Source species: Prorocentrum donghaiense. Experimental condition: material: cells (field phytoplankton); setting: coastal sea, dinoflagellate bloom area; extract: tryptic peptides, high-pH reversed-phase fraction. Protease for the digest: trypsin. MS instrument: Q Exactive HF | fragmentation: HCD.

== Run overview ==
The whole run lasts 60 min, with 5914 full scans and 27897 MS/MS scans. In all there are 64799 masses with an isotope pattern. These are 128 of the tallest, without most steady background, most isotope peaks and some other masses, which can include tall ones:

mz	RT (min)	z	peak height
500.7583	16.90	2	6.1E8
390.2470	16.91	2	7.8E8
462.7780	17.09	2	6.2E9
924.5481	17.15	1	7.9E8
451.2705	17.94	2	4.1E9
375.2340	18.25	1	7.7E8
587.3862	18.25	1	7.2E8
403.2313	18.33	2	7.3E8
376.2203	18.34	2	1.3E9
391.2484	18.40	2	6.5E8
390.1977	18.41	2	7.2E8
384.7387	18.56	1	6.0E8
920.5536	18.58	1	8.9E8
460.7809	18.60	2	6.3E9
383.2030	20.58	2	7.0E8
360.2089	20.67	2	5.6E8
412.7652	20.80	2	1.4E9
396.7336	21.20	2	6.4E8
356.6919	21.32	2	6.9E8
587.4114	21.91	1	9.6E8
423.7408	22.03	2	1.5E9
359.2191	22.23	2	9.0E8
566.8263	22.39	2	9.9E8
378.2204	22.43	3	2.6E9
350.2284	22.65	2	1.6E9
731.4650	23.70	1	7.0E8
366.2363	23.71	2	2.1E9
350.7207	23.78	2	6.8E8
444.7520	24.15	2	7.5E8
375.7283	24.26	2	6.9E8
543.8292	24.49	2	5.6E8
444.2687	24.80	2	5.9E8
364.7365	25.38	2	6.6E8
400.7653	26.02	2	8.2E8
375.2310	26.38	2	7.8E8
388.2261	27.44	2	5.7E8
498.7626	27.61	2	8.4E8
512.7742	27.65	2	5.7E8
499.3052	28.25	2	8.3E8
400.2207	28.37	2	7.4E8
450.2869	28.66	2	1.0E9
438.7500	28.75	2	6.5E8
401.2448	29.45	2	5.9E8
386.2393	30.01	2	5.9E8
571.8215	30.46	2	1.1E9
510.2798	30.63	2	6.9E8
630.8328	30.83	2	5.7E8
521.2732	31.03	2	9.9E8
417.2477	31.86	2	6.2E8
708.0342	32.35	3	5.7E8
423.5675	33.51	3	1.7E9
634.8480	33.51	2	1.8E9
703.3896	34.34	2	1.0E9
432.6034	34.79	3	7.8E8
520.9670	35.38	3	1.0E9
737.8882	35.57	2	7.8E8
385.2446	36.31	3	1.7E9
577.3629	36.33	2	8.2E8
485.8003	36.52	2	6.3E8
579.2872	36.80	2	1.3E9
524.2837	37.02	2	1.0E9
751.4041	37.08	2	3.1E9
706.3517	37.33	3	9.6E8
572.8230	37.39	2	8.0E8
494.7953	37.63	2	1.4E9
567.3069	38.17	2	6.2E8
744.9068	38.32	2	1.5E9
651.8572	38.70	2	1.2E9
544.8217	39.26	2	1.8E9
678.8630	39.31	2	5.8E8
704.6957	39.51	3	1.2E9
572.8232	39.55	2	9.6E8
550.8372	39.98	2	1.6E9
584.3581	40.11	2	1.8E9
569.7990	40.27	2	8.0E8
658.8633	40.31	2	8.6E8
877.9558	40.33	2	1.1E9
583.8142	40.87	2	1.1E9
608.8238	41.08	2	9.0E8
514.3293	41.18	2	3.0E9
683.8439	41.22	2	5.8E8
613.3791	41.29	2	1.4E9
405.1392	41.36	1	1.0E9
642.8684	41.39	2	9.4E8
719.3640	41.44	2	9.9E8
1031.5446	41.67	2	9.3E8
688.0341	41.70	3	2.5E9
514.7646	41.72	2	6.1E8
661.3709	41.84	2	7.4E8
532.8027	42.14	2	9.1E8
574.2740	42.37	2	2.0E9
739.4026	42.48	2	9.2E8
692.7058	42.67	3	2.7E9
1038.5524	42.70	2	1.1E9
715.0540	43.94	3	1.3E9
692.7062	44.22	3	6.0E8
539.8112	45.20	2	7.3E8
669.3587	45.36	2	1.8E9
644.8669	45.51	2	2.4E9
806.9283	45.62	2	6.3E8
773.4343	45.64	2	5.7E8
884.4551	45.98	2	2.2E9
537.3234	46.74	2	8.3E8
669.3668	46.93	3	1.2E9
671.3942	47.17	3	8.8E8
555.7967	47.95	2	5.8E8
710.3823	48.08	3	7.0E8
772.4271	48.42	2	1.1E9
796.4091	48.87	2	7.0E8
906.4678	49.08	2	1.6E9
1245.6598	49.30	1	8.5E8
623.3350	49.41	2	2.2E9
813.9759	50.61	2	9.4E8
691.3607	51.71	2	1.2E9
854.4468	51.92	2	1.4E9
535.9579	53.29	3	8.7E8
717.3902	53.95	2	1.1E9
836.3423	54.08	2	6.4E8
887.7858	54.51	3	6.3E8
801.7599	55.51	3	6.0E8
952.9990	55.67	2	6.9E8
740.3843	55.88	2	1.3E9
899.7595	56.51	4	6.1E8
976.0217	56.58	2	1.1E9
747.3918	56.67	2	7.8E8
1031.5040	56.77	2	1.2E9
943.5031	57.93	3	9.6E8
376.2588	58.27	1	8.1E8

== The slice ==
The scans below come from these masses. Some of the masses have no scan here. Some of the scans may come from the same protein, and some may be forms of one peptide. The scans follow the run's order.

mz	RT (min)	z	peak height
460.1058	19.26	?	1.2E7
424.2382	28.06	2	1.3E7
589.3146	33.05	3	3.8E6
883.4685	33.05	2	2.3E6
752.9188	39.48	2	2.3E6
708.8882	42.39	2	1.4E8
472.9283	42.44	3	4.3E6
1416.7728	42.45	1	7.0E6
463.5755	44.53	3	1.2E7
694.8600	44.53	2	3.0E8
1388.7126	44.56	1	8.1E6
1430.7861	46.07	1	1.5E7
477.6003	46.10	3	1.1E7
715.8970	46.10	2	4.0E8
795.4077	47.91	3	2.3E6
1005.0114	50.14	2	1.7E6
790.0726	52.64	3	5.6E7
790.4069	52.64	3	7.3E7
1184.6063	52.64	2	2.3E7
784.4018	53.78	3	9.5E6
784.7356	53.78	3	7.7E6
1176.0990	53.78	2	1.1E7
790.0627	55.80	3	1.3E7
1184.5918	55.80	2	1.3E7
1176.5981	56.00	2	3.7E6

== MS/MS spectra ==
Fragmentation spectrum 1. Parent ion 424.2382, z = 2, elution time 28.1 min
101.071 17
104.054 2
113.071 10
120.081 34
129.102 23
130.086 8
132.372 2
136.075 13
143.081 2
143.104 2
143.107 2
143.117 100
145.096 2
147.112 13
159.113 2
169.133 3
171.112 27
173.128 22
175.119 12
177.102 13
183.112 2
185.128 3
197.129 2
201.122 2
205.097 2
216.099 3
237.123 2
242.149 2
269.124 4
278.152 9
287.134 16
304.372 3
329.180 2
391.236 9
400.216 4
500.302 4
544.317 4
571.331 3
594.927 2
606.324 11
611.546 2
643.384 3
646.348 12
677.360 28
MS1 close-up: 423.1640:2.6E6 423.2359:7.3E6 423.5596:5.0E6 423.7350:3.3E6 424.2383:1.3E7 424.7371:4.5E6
Assignments:
147.112	y1 +K
278.152	y2 +M
391.236	y3 +L
606.324	y5 +SQ
677.360	y6 +A
171.112	b2 +GL
242.149	b3 +A
329.180	b4 +S
129.102	y1-H2O
130.086	y1-NH3
143.117	a2
185.128	int. LA
216.099	int. SQ
269.124	int. ASQ-H2O
287.134	int. ASQ
400.216	int. LASQ
101.071	imm. Q
104.054	imm. M
Rank 1: GLASQLMK
P(correct): 0.90

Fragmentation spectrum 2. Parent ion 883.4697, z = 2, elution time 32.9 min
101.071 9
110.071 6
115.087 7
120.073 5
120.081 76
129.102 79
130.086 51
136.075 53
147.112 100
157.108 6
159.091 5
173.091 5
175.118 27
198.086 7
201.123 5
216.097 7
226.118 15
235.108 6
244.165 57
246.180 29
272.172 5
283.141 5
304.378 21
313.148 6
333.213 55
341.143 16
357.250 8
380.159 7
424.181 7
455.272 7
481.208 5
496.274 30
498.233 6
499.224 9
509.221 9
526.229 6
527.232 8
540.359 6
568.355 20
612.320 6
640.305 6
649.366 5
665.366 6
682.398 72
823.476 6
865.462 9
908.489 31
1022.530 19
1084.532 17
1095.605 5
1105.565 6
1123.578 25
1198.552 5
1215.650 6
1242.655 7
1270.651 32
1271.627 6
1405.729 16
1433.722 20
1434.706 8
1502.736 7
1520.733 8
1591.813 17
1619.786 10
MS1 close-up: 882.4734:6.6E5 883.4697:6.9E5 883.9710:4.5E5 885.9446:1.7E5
Assignments:
147.112	y1 +K
246.180	y2 +V
333.213	y3 +S
496.274	y4 +Y
1084.532	y9
1198.552	y10 +N
455.272	b4
568.355	b5 +I
682.398	b6 +N
908.489	b8 +PE
1022.530	b9 +N
1123.578	b10 +T
1270.651	b11 +F
1433.722	b12 +Y
1520.733	b13 +S
1619.786	b14 +V
129.102	y1-H2O
130.086	y1-NH3
1591.813	y14-H2O
665.366	b6-NH3
1105.565	b10-H2O
1502.736	b13-H2O
540.359	a5
1242.655	a11
198.086	int. NT-H2O
216.097	int. NT
341.143	int. NPE
526.229	int. NTFY
101.071	imm. Q
120.081	imm. F
136.075	imm. Y
Rank 1: RQAVINPENTFYSVK
P(correct): 0.90

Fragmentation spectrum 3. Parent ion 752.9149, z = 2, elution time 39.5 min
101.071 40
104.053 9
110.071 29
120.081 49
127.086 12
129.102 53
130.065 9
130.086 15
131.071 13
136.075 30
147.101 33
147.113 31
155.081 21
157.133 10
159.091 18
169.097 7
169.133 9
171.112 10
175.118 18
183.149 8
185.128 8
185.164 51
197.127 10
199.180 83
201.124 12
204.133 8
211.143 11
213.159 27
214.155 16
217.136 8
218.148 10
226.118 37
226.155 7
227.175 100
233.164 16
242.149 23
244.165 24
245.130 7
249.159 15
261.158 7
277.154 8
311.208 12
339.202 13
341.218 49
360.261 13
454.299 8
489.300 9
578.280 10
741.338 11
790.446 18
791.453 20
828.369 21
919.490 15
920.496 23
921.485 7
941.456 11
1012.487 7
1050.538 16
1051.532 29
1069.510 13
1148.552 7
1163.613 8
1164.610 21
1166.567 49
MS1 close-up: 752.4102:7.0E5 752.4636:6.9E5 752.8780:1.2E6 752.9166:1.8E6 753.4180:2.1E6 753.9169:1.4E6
Assignments:
147.113	y1 +K
204.133	y2 +G
339.202	y6++
791.453	y7 +N
920.496	y8 +E
1051.532	y9 +M
1164.610	y10 +L
213.159	b2 +VL
341.218	b3 +Q
454.299	b4 +L
129.102	y1-H2O
130.086	y1-NH3
185.164	a2
101.071	imm. Q
104.053	imm. M
Rank 1: VLQLMENM(ox)LAK(me)GK
P(correct): 0.75

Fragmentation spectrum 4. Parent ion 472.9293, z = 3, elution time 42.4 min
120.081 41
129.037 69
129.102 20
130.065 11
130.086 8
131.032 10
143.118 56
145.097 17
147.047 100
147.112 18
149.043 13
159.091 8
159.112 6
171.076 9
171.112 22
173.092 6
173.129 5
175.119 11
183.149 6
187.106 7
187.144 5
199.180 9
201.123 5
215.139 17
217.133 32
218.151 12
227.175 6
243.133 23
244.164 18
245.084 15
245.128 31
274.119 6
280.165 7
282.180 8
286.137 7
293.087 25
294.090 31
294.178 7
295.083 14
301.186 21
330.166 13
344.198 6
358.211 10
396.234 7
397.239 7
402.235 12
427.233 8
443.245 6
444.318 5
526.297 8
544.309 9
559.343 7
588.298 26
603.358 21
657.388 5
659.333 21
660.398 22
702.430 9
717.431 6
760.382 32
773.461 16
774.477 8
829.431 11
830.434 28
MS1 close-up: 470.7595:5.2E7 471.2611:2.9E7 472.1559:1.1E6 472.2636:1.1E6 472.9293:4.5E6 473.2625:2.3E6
Assignments:
147.112	y1 +K
244.164	y2 +P
301.186	y3 +G
402.235	y4 +T
588.298	y6 +DA
659.333	y7 +A
330.166	y7++
760.382	y8 +T
187.106	b2 +VS
397.239	b4 +LP
544.309	b5 +F
657.388	b6 +I
129.102	y1-H2O
130.086	y1-NH3
286.137	y6-NH3++
282.180	b3-H2O
526.297	b5-H2O
159.112	a2
358.211	int. LPF
120.081	imm. F
Rank 1: VSLPFITADATGPK
P(correct): 0.99

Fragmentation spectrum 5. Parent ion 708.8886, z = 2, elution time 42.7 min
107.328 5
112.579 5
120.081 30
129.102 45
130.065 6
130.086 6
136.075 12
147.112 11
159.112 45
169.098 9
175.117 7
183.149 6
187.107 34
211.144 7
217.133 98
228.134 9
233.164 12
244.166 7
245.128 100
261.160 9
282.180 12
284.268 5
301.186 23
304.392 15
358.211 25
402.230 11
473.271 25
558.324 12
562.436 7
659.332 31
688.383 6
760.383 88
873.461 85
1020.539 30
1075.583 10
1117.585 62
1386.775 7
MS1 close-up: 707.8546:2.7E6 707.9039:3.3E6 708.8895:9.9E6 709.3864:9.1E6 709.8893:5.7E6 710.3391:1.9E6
The same neutral mass as scan 4, at another charge and at about the same time. The peaks in common include scan 4's b2, y1, y2, y3, y4, y7 and y8.
Assignments:
147.112	y1 +K
244.166	y2 +P
301.186	y3 +G
402.230	y4 +T
473.271	y5 +A
659.332	y7 +AD
760.383	y8 +T
873.461	y9 +I
1020.539	y10 +F
1117.585	y11 +P
187.107	b2 +VS
129.102	y1-H2O
130.086	y1-NH3
169.098	b2-H2O
282.180	b3-H2O
159.112	a2
183.149	int. LP-CO
211.144	int. LP
217.133	int. PF-CO
233.164	int. FI-CO
245.128	int. PF
261.160	int. FI
358.211	int. LPF
120.081	imm. F
Rank 1: VSLPFITADATGPK
P(correct): 0.99

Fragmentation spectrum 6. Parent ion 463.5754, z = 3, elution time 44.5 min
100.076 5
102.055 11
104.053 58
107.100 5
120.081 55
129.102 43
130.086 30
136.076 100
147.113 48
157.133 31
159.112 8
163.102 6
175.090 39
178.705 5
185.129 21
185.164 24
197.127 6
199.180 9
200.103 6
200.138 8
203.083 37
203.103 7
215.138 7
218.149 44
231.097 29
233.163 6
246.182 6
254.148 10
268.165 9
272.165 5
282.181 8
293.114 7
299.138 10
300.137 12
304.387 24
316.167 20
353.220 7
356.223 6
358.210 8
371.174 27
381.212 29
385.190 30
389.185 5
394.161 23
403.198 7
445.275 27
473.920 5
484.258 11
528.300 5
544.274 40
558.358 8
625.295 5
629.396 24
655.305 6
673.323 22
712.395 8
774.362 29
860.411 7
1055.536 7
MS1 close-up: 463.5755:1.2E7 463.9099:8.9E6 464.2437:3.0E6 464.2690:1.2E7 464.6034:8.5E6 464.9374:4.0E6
Assignments:
147.113	y1 +K
218.149	y2 +A
381.212	y3 +Y
544.274	y4 +Y
673.323	y5 +E
774.362	y6 +T
203.083	b2 +MA
316.167	b3 +L
403.198	b4 +S
129.102	y1-H2O
130.086	y1-NH3
200.138	y2-H2O
655.305	y5-H2O
1055.536	y9-H2O
385.190	b4-H2O
484.258	b5-H2O
175.090	a2
157.133	int. AL-CO
185.129	int. AL
197.127	int. LT-H2O
203.103	int. TE-CO
215.138	int. LT
231.097	int. TE
293.114	int. EY
394.161	int. TEY
102.055	imm. E
104.053	imm. M
136.076	imm. Y
Rank 1: MALSVLTEYYAK
P(correct): 0.99

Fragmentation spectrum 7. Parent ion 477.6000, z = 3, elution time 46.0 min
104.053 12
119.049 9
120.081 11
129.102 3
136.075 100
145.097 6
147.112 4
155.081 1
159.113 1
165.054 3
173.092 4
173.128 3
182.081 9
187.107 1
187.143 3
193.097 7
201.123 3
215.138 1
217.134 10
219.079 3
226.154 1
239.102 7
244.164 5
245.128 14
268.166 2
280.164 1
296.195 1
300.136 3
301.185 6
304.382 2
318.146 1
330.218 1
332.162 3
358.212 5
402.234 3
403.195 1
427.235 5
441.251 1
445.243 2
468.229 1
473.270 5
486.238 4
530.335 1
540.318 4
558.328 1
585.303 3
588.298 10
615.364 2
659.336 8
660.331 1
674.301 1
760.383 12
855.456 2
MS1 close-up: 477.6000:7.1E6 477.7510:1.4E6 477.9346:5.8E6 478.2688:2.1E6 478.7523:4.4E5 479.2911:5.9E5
Assignments:
147.112	y1 +K
244.164	y2 +P
301.185	y3 +G
402.234	y4 +T
473.270	y5 +A
588.298	y6 +D
659.336	y7 +A
760.383	y8 +T
201.123	b2 +IS
558.328	b5 +LPF
129.102	y1-H2O
226.154	y2-H2O
855.456	y9-H2O
296.195	b3-H2O
540.318	b5-H2O
173.128	a2
530.335	a5
358.212	int. LPF
445.243	int. SLPF
120.081	imm. F
Rank 1: ISLPFITADATGPK
P(correct): 0.99

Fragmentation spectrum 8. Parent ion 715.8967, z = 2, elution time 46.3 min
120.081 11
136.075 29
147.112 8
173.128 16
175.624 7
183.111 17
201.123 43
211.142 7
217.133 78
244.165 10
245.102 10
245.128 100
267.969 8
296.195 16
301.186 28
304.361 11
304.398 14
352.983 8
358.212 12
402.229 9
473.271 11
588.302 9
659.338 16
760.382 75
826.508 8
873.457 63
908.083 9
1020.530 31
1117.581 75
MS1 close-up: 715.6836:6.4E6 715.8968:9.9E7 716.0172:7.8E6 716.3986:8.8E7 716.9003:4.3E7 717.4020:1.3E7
Same neutral mass as scan 7, in a different charge state and at about the same time. Shared peaks include that scan's y1, y2, y3, y4, y5, y6, y7 and y8.
Assignments:
147.112	y1 +K
244.165	y2 +P
301.186	y3 +G
402.229	y4 +T
473.271	y5 +A
588.302	y6 +D
659.338	y7 +A
760.382	y8 +T
873.457	y9 +I
1020.530	y10 +F
1117.581	y11 +P
201.123	b2 +IS
183.111	b2-H2O
296.195	b3-H2O
173.128	a2
211.142	int. LP
217.133	int. PF-CO
245.128	int. PF
358.212	int. LPF
120.081	imm. F
Rank 1: ISLPFITADATGPK
P(correct): 0.99

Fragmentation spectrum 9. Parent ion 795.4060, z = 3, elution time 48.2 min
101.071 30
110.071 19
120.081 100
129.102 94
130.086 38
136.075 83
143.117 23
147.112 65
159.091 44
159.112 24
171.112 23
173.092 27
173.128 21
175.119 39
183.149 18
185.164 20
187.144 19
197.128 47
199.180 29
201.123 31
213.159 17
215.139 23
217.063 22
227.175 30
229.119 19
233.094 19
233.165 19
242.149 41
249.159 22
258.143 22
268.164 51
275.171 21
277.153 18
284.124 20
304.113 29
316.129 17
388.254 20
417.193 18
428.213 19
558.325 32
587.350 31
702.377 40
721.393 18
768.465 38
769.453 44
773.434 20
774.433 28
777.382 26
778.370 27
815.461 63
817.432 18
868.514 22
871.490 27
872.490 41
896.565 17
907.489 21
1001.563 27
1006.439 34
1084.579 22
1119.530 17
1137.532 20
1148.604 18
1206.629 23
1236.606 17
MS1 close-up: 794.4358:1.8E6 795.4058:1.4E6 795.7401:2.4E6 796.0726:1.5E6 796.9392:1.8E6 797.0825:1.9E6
Assignments:
147.112	y1 +K
275.171	y2 +Q
388.254	y3 +I
587.350	y5 +AQ
702.377	y6 +D
815.461	y7 +L
1001.563	y9 +SV
1148.604	y10 +M(ox)
197.128	b2 +VP
1137.532	b12
1236.606	b13 +V
129.102	y1-H2O
130.086	y1-NH3
258.143	y2-NH3
1006.439	b11-H2O
1119.530	b12-H2O
428.213	int. LDAQ
101.071	imm. Q
136.075	imm. Y
Rank 1: VPYTTSGSGSSLVM(ox)SVLDAQIQK
P(correct): 0.90

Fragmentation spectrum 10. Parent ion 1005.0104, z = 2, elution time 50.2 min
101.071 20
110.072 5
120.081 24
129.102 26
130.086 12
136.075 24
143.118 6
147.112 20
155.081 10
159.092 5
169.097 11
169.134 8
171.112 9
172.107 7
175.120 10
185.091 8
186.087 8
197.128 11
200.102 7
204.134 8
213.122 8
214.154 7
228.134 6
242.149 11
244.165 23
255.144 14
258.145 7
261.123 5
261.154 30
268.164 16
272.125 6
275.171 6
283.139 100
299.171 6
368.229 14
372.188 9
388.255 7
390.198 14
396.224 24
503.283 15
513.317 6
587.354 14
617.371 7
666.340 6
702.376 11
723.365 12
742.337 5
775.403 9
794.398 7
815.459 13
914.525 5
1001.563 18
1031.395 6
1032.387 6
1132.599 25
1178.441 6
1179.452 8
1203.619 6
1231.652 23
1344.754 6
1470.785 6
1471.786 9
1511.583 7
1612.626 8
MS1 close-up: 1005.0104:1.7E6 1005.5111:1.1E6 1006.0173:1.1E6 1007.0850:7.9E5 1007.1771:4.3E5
Compared with scan 9, the neutral mass is about 375.19 Da lighter. Shared peaks include that scan's y1, y2, y3, y5, y6, y7 and y9.
Assignments:
147.112	y1 +K
275.171	y2 +Q
388.255	y3 +I
587.354	y5 +AQ
702.376	y6 +D
815.459	y7 +L
914.525	y8 +V
1001.563	y9 +S
1132.599	y10 +M
1344.754	y12 +LV
129.102	y1-H2O
130.086	y1-NH3
258.145	y2-NH3
185.091	b2-H2O
272.125	b3-H2O
101.071	imm. Q
Rank 1: TTSGSGSSLVMSVLDAQIQK
P(correct): 0.99

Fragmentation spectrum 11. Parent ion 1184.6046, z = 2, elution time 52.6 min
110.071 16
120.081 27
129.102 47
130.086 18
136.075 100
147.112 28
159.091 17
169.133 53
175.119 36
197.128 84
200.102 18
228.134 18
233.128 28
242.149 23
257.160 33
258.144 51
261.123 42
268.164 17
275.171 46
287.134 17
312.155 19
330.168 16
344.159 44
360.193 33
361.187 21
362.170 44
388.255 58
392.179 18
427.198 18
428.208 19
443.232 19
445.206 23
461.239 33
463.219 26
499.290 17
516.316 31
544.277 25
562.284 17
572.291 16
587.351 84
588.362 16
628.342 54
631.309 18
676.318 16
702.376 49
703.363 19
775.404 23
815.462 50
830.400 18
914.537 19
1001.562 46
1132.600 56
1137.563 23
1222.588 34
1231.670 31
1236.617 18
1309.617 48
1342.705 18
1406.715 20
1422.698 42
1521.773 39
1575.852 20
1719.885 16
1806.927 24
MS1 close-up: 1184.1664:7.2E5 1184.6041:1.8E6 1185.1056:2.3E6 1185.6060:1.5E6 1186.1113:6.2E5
Compared with scan 9, the neutral mass is about 16.00 Da lighter. Shared peaks include scan 9's b13, y1, y2, y3, y5, y6, y7 and y9. Moved by the same mass: that scan's y10 to 1132.600.
Assignments:
147.112	y1 +K
275.171	y2 +Q
388.255	y3 +I
516.316	y4 +Q
587.351	y5 +A
702.376	y6 +D
815.462	y7 +L
914.537	y8 +V
1001.562	y9 +S
1132.600	y10 +M
1231.670	y11 +V
1575.852	y15
1719.885	y17 +GS
1806.927	y18 +S
197.128	b2 +VP
360.193	b3 +Y
461.239	b4 +T
562.284	b5 +T
1236.617	b13
129.102	y1-H2O
130.086	y1-NH3
257.160	y2-H2O
258.144	y2-NH3
499.290	y4-NH3
443.232	b4-H2O
544.277	b5-H2O
631.309	b6-H2O
169.133	a2
200.102	int. AQ
233.128	int. PY-CO
242.149	int. QI
261.123	int. PY
344.159	int. PYT-H2O
362.170	int. PYT
463.219	int. PYTT
136.075	imm. Y
Rank 1: VPYTTSGSGSSLVMSVLDAQIQK
P(correct): 0.99

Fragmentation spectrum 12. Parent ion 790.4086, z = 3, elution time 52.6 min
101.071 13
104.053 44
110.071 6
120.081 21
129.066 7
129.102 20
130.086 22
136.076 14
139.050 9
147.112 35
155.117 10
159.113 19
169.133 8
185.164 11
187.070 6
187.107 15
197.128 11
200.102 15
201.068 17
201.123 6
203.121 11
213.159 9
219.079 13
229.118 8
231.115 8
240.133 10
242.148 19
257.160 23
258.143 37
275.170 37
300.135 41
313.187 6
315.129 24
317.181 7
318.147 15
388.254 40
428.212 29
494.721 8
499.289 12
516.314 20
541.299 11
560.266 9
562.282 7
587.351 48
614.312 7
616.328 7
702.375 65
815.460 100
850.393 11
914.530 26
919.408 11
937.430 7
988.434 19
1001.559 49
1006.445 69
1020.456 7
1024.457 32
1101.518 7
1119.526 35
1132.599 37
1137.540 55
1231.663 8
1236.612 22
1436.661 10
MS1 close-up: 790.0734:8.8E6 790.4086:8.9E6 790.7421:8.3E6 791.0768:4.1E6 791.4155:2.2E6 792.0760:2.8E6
Assignments:
147.112	y1 +K
275.170	y2 +Q
388.254	y3 +I
516.314	y4 +Q
587.351	y5 +A
702.375	y6 +D
815.460	y7 +L
914.530	y8 +V
1001.559	y9 +S
1132.599	y10 +M
1231.663	y11 +V
197.128	b2 +VP
562.282	b5 +YTT
850.393	b9
937.430	b10 +S
1024.457	b11 +S
1137.540	b12 +L
1236.612	b13 +V
129.102	y1-H2O
130.086	y1-NH3
257.160	y2-H2O
258.143	y2-NH3
499.289	y4-NH3
919.408	b10-H2O
1006.445	b11-H2O
1119.526	b12-H2O
1436.661	b15-H2O
169.133	a2
159.113	int. SV-CO
185.164	int. LV-CO
187.070	int. DA
187.107	int. SV
200.102	int. AQ
201.068	int. MS-H2O
201.123	int. SL
203.121	int. VM-CO
213.159	int. LV
219.079	int. MS
229.118	int. LD
231.115	int. VM
242.148	int. QI
300.135	int. VMS-H2O
313.187	int. AQI
315.129	int. DAQ
318.147	int. VMS
428.212	int. LDAQ
101.071	imm. Q
104.053	imm. M
136.076	imm. Y
Rank 1: VPYTTSGSGSSLVMSVLDAQIQK picked at isotope +1
P(correct): 0.99

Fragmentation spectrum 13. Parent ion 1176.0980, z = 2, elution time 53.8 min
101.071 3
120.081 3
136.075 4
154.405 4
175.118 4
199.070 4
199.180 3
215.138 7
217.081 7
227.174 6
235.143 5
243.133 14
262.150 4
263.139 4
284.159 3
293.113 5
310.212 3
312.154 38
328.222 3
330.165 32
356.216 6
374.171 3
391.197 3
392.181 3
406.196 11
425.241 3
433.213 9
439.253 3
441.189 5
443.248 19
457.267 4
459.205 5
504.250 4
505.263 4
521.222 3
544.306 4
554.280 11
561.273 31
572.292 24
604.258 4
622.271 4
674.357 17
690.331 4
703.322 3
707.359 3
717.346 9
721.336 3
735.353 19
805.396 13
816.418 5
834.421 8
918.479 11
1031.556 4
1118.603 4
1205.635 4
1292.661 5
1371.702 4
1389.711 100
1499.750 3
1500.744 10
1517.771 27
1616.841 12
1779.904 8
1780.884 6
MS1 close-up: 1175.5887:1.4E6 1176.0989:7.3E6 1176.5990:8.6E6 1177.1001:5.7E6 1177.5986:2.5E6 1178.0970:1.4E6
Assignments:
175.118	y1 +R
262.150	y2 +S
433.213	y4 +GN
504.250	y5 +A
561.273	y6 +G
674.357	y7 +L
805.396	y8 +M
918.479	y9 +L
1031.556	y10 +I
1118.603	y11 +S
1205.635	y12 +S
1292.661	y13 +S
1389.711	y14 +P
1517.771	y15 +Q
1616.841	y16 +V
1779.904	y17 +Y
217.081	b2 +DT
330.165	b3 +L
443.248	b4 +L
572.292	b5 +E
735.353	b6 +Y
834.421	b7 +V
1371.702	y14-H2O
1499.750	y15-H2O
1500.744	y15-NH3
199.070	b2-H2O
312.154	b3-H2O
425.241	b4-H2O
554.280	b5-H2O
717.346	b6-H2O
816.418	b7-H2O
707.359	a6
199.180	int. LL-CO
215.138	int. TL
227.174	int. LL
235.143	int. YV-CO
243.133	int. LE
263.139	int. YV
293.113	int. EY
310.212	int. TLL-H2O
328.222	int. TLL
356.216	int. LLE
374.171	int. EYV-H2O
391.197	int. YVQ
392.181	int. EYV
406.196	int. LEY
457.267	int. TLLE
505.263	int. LEYV
101.071	imm. Q
136.075	imm. Y
Rank 1: DTLLEYVQPSSSILMLGAGNSR
P(correct): 0.99

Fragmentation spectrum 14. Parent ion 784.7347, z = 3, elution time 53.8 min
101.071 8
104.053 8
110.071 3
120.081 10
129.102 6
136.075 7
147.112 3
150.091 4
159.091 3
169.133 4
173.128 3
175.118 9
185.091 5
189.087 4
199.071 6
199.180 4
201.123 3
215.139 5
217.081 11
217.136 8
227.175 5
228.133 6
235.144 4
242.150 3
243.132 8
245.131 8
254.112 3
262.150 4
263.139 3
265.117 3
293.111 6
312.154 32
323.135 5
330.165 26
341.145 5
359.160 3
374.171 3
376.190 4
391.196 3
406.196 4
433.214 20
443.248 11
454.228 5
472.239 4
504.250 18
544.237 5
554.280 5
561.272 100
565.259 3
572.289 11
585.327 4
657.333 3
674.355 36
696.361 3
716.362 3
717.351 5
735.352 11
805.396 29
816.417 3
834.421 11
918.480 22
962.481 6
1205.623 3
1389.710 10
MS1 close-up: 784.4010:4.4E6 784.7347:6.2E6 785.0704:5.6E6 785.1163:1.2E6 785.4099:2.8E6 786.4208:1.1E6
Assignments:
175.118	y1 +R
262.150	y2 +S
376.190	y3 +N
433.214	y4 +G
504.250	y5 +A
561.272	y6 +G
674.355	y7 +L
805.396	y8 +M
918.480	y9 +L
1205.623	y12 +SSI
1389.710	y14 +PS
217.081	b2 +DT
330.165	b3 +L
443.248	b4 +L
572.289	b5 +E
735.352	b6 +Y
834.421	b7 +V
962.481	b8 +Q
657.333	y7-NH3
199.071	b2-H2O
312.154	b3-H2O
554.280	b5-H2O
816.417	b7-H2O
189.087	a2
173.128	int. SI-CO
185.091	int. PS
199.180	int. LL-CO
201.123	int. SI
215.139	int. TL
217.136	int. LM-CO
227.175	int. LL
228.133	int. VQ
235.144	int. YV-CO
242.150	int. LGA
243.132	int. LE
245.131	int. LM
263.139	int. YV
265.117	int. EY-CO
293.111	int. EY
391.196	int. YVQ
406.196	int. LEY
472.239	int. PSSSI
101.071	imm. Q
104.053	imm. M
136.075	imm. Y
Rank 1: DTLLEYVQPSSSILMLGAGNSR picked at isotope +1
P(correct): 0.99

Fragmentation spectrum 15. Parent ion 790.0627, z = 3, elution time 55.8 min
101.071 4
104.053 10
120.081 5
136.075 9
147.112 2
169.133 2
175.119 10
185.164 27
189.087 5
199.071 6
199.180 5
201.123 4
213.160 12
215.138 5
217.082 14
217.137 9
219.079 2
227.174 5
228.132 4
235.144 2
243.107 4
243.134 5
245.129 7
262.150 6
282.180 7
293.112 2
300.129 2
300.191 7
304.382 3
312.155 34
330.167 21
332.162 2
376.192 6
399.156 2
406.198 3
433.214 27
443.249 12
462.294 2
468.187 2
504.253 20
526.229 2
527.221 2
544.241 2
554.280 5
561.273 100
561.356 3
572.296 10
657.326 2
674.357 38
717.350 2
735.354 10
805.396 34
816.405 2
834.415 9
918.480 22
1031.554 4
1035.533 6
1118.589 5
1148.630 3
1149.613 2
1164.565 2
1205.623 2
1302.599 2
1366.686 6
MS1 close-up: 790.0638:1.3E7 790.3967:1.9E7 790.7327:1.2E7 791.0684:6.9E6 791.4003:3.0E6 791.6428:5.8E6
Assignments:
175.119	y1 +R
262.150	y2 +S
376.192	y3 +N
433.214	y4 +G
504.253	y5 +A
561.273	y6 +G
674.357	y7 +L
805.396	y8 +M
918.480	y9 +L
1031.554	y10 +I
1118.589	y11 +S
1205.623	y12 +S
217.082	b2 +DT
330.167	b3 +L
443.249	b4 +L
572.296	b5 +E
735.354	b6 +Y
834.415	b7 +V
544.241	y6-NH3
657.326	y7-NH3
199.071	b2-H2O
312.155	b3-H2O
554.280	b5-H2O
717.350	b6-H2O
816.405	b7-H2O
189.087	a2
199.180	int. LL-CO
201.123	int. SI
215.138	int. TL
217.137	int. LM-CO
227.174	int. LL
228.132	int. VQ
243.107	int. AGN
243.134	int. LE
245.129	int. LM
293.112	int. EY
300.129	int. GAGN
406.198	int. LEY
101.071	imm. Q
104.053	imm. M
136.075	imm. Y
Rank 1: DTLLEYVQP(ox)SSSILMLGAGNSR picked at isotope +1
P(correct): 0.99

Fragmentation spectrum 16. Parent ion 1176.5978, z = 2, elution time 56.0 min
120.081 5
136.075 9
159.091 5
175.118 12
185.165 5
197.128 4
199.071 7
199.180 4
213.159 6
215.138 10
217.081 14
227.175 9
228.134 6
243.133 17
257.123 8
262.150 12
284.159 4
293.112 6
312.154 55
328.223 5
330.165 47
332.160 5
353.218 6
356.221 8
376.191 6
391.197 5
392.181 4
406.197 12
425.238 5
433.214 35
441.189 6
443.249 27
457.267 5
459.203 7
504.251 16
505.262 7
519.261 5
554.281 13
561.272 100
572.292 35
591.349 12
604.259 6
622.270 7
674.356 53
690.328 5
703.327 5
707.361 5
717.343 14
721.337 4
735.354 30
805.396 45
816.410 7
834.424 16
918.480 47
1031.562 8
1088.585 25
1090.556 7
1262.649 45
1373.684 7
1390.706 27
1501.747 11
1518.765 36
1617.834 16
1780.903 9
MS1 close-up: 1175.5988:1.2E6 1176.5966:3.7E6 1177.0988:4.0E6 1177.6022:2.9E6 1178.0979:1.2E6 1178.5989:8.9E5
Assignments: none
Rank 1: unknown

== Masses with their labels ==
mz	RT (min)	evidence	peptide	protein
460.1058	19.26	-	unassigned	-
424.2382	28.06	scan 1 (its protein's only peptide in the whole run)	GLASQLMK	N-acetyltransferase domain-containing protein (A0ABN9TPZ0) (rests on one peptide)
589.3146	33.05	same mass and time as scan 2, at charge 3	RQAVINPENTFYSVK	Heat shock protein 70 (A0ABN9VNM5)
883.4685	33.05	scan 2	RQAVINPENTFYSVK	Heat shock protein 70 (A0ABN9VNM5)
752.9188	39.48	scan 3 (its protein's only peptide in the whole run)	VLQLMENM(ox)LAK(me)GK (uncertain)	Uncharacterized protein (A0ABN9PL17), if the peptide is right (rests on one peptide)
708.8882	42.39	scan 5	VSLPFITADATGPK	a variant or close relative of Heat shock protein 70 (A0ABN9VNM5)
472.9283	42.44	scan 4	VSLPFITADATGPK	a variant or close relative of Heat shock protein 70 (A0ABN9VNM5)
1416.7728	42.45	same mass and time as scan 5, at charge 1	VSLPFITADATGPK	a variant or close relative of Heat shock protein 70 (A0ABN9VNM5)
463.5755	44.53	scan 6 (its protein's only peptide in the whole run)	MALSVLTEYYAK	Uncharacterized protein (A0ABN9SFB4) (rests on one peptide)
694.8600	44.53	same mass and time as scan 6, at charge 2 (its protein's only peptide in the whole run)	MALSVLTEYYAK	Uncharacterized protein (A0ABN9SFB4) (rests on one peptide)
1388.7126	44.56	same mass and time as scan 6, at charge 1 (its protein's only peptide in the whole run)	MALSVLTEYYAK	Uncharacterized protein (A0ABN9SFB4) (rests on one peptide)
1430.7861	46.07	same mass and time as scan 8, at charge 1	ISLPFITADATGPK	Heat shock protein 70 (A0ABN9VNM5)
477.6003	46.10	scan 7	ISLPFITADATGPK	Heat shock protein 70 (A0ABN9VNM5)
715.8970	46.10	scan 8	ISLPFITADATGPK	Heat shock protein 70 (A0ABN9VNM5)
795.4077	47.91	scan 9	VPYTTSGSGSSLVM(ox)SVLDAQIQK	Proteasome subunit beta (A0ABN9VSU4)
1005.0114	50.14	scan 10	TTSGSGSSLVMSVLDAQIQK	Proteasome subunit beta (A0ABN9VSU4)
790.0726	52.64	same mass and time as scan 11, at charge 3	VPYTTSGSGSSLVMSVLDAQIQK	Proteasome subunit beta (A0ABN9VSU4)
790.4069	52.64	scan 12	VPYTTSGSGSSLVMSVLDAQIQK picked at isotope +1	Proteasome subunit beta (A0ABN9VSU4)
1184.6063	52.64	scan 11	VPYTTSGSGSSLVMSVLDAQIQK	Proteasome subunit beta (A0ABN9VSU4)
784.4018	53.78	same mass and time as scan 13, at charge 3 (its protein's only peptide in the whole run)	DTLLEYVQPSSSILMLGAGNSR	Methyltransferase type 11 domain-containing protein (A0ABN9T4M2) (rests on one peptide)
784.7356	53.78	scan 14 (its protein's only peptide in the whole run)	DTLLEYVQPSSSILMLGAGNSR picked at isotope +1	Methyltransferase type 11 domain-containing protein (A0ABN9T4M2) (rests on one peptide)
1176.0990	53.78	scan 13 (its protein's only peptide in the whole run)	DTLLEYVQPSSSILMLGAGNSR	Methyltransferase type 11 domain-containing protein (A0ABN9T4M2) (rests on one peptide)
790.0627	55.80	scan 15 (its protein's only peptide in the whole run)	DTLLEYVQP(ox)SSSILMLGAGNSR picked at isotope +1	Methyltransferase type 11 domain-containing protein (A0ABN9T4M2) (rests on one peptide)
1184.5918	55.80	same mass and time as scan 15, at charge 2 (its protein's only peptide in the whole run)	DTLLEYVQP(ox)SSSILMLGAGNSR picked at isotope +1	Methyltransferase type 11 domain-containing protein (A0ABN9T4M2) (rests on one peptide)
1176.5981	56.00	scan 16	unassigned	-

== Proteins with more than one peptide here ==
- Scans 2, 4, 5, 7 and 8: 3 peptides of Heat shock protein 70 (PCOR1329_LOCUS59383, A0ABN9VNM5, Prorocentrum cordatum) or of its close relatives.
- Scans 9, 10, 11 and 12: 2 peptides of Proteasome subunit beta (PCOR1329_LOCUS60874, A0ABN9VSU4, Prorocentrum cordatum). These scans cover residues 140-162 of its 219 residues.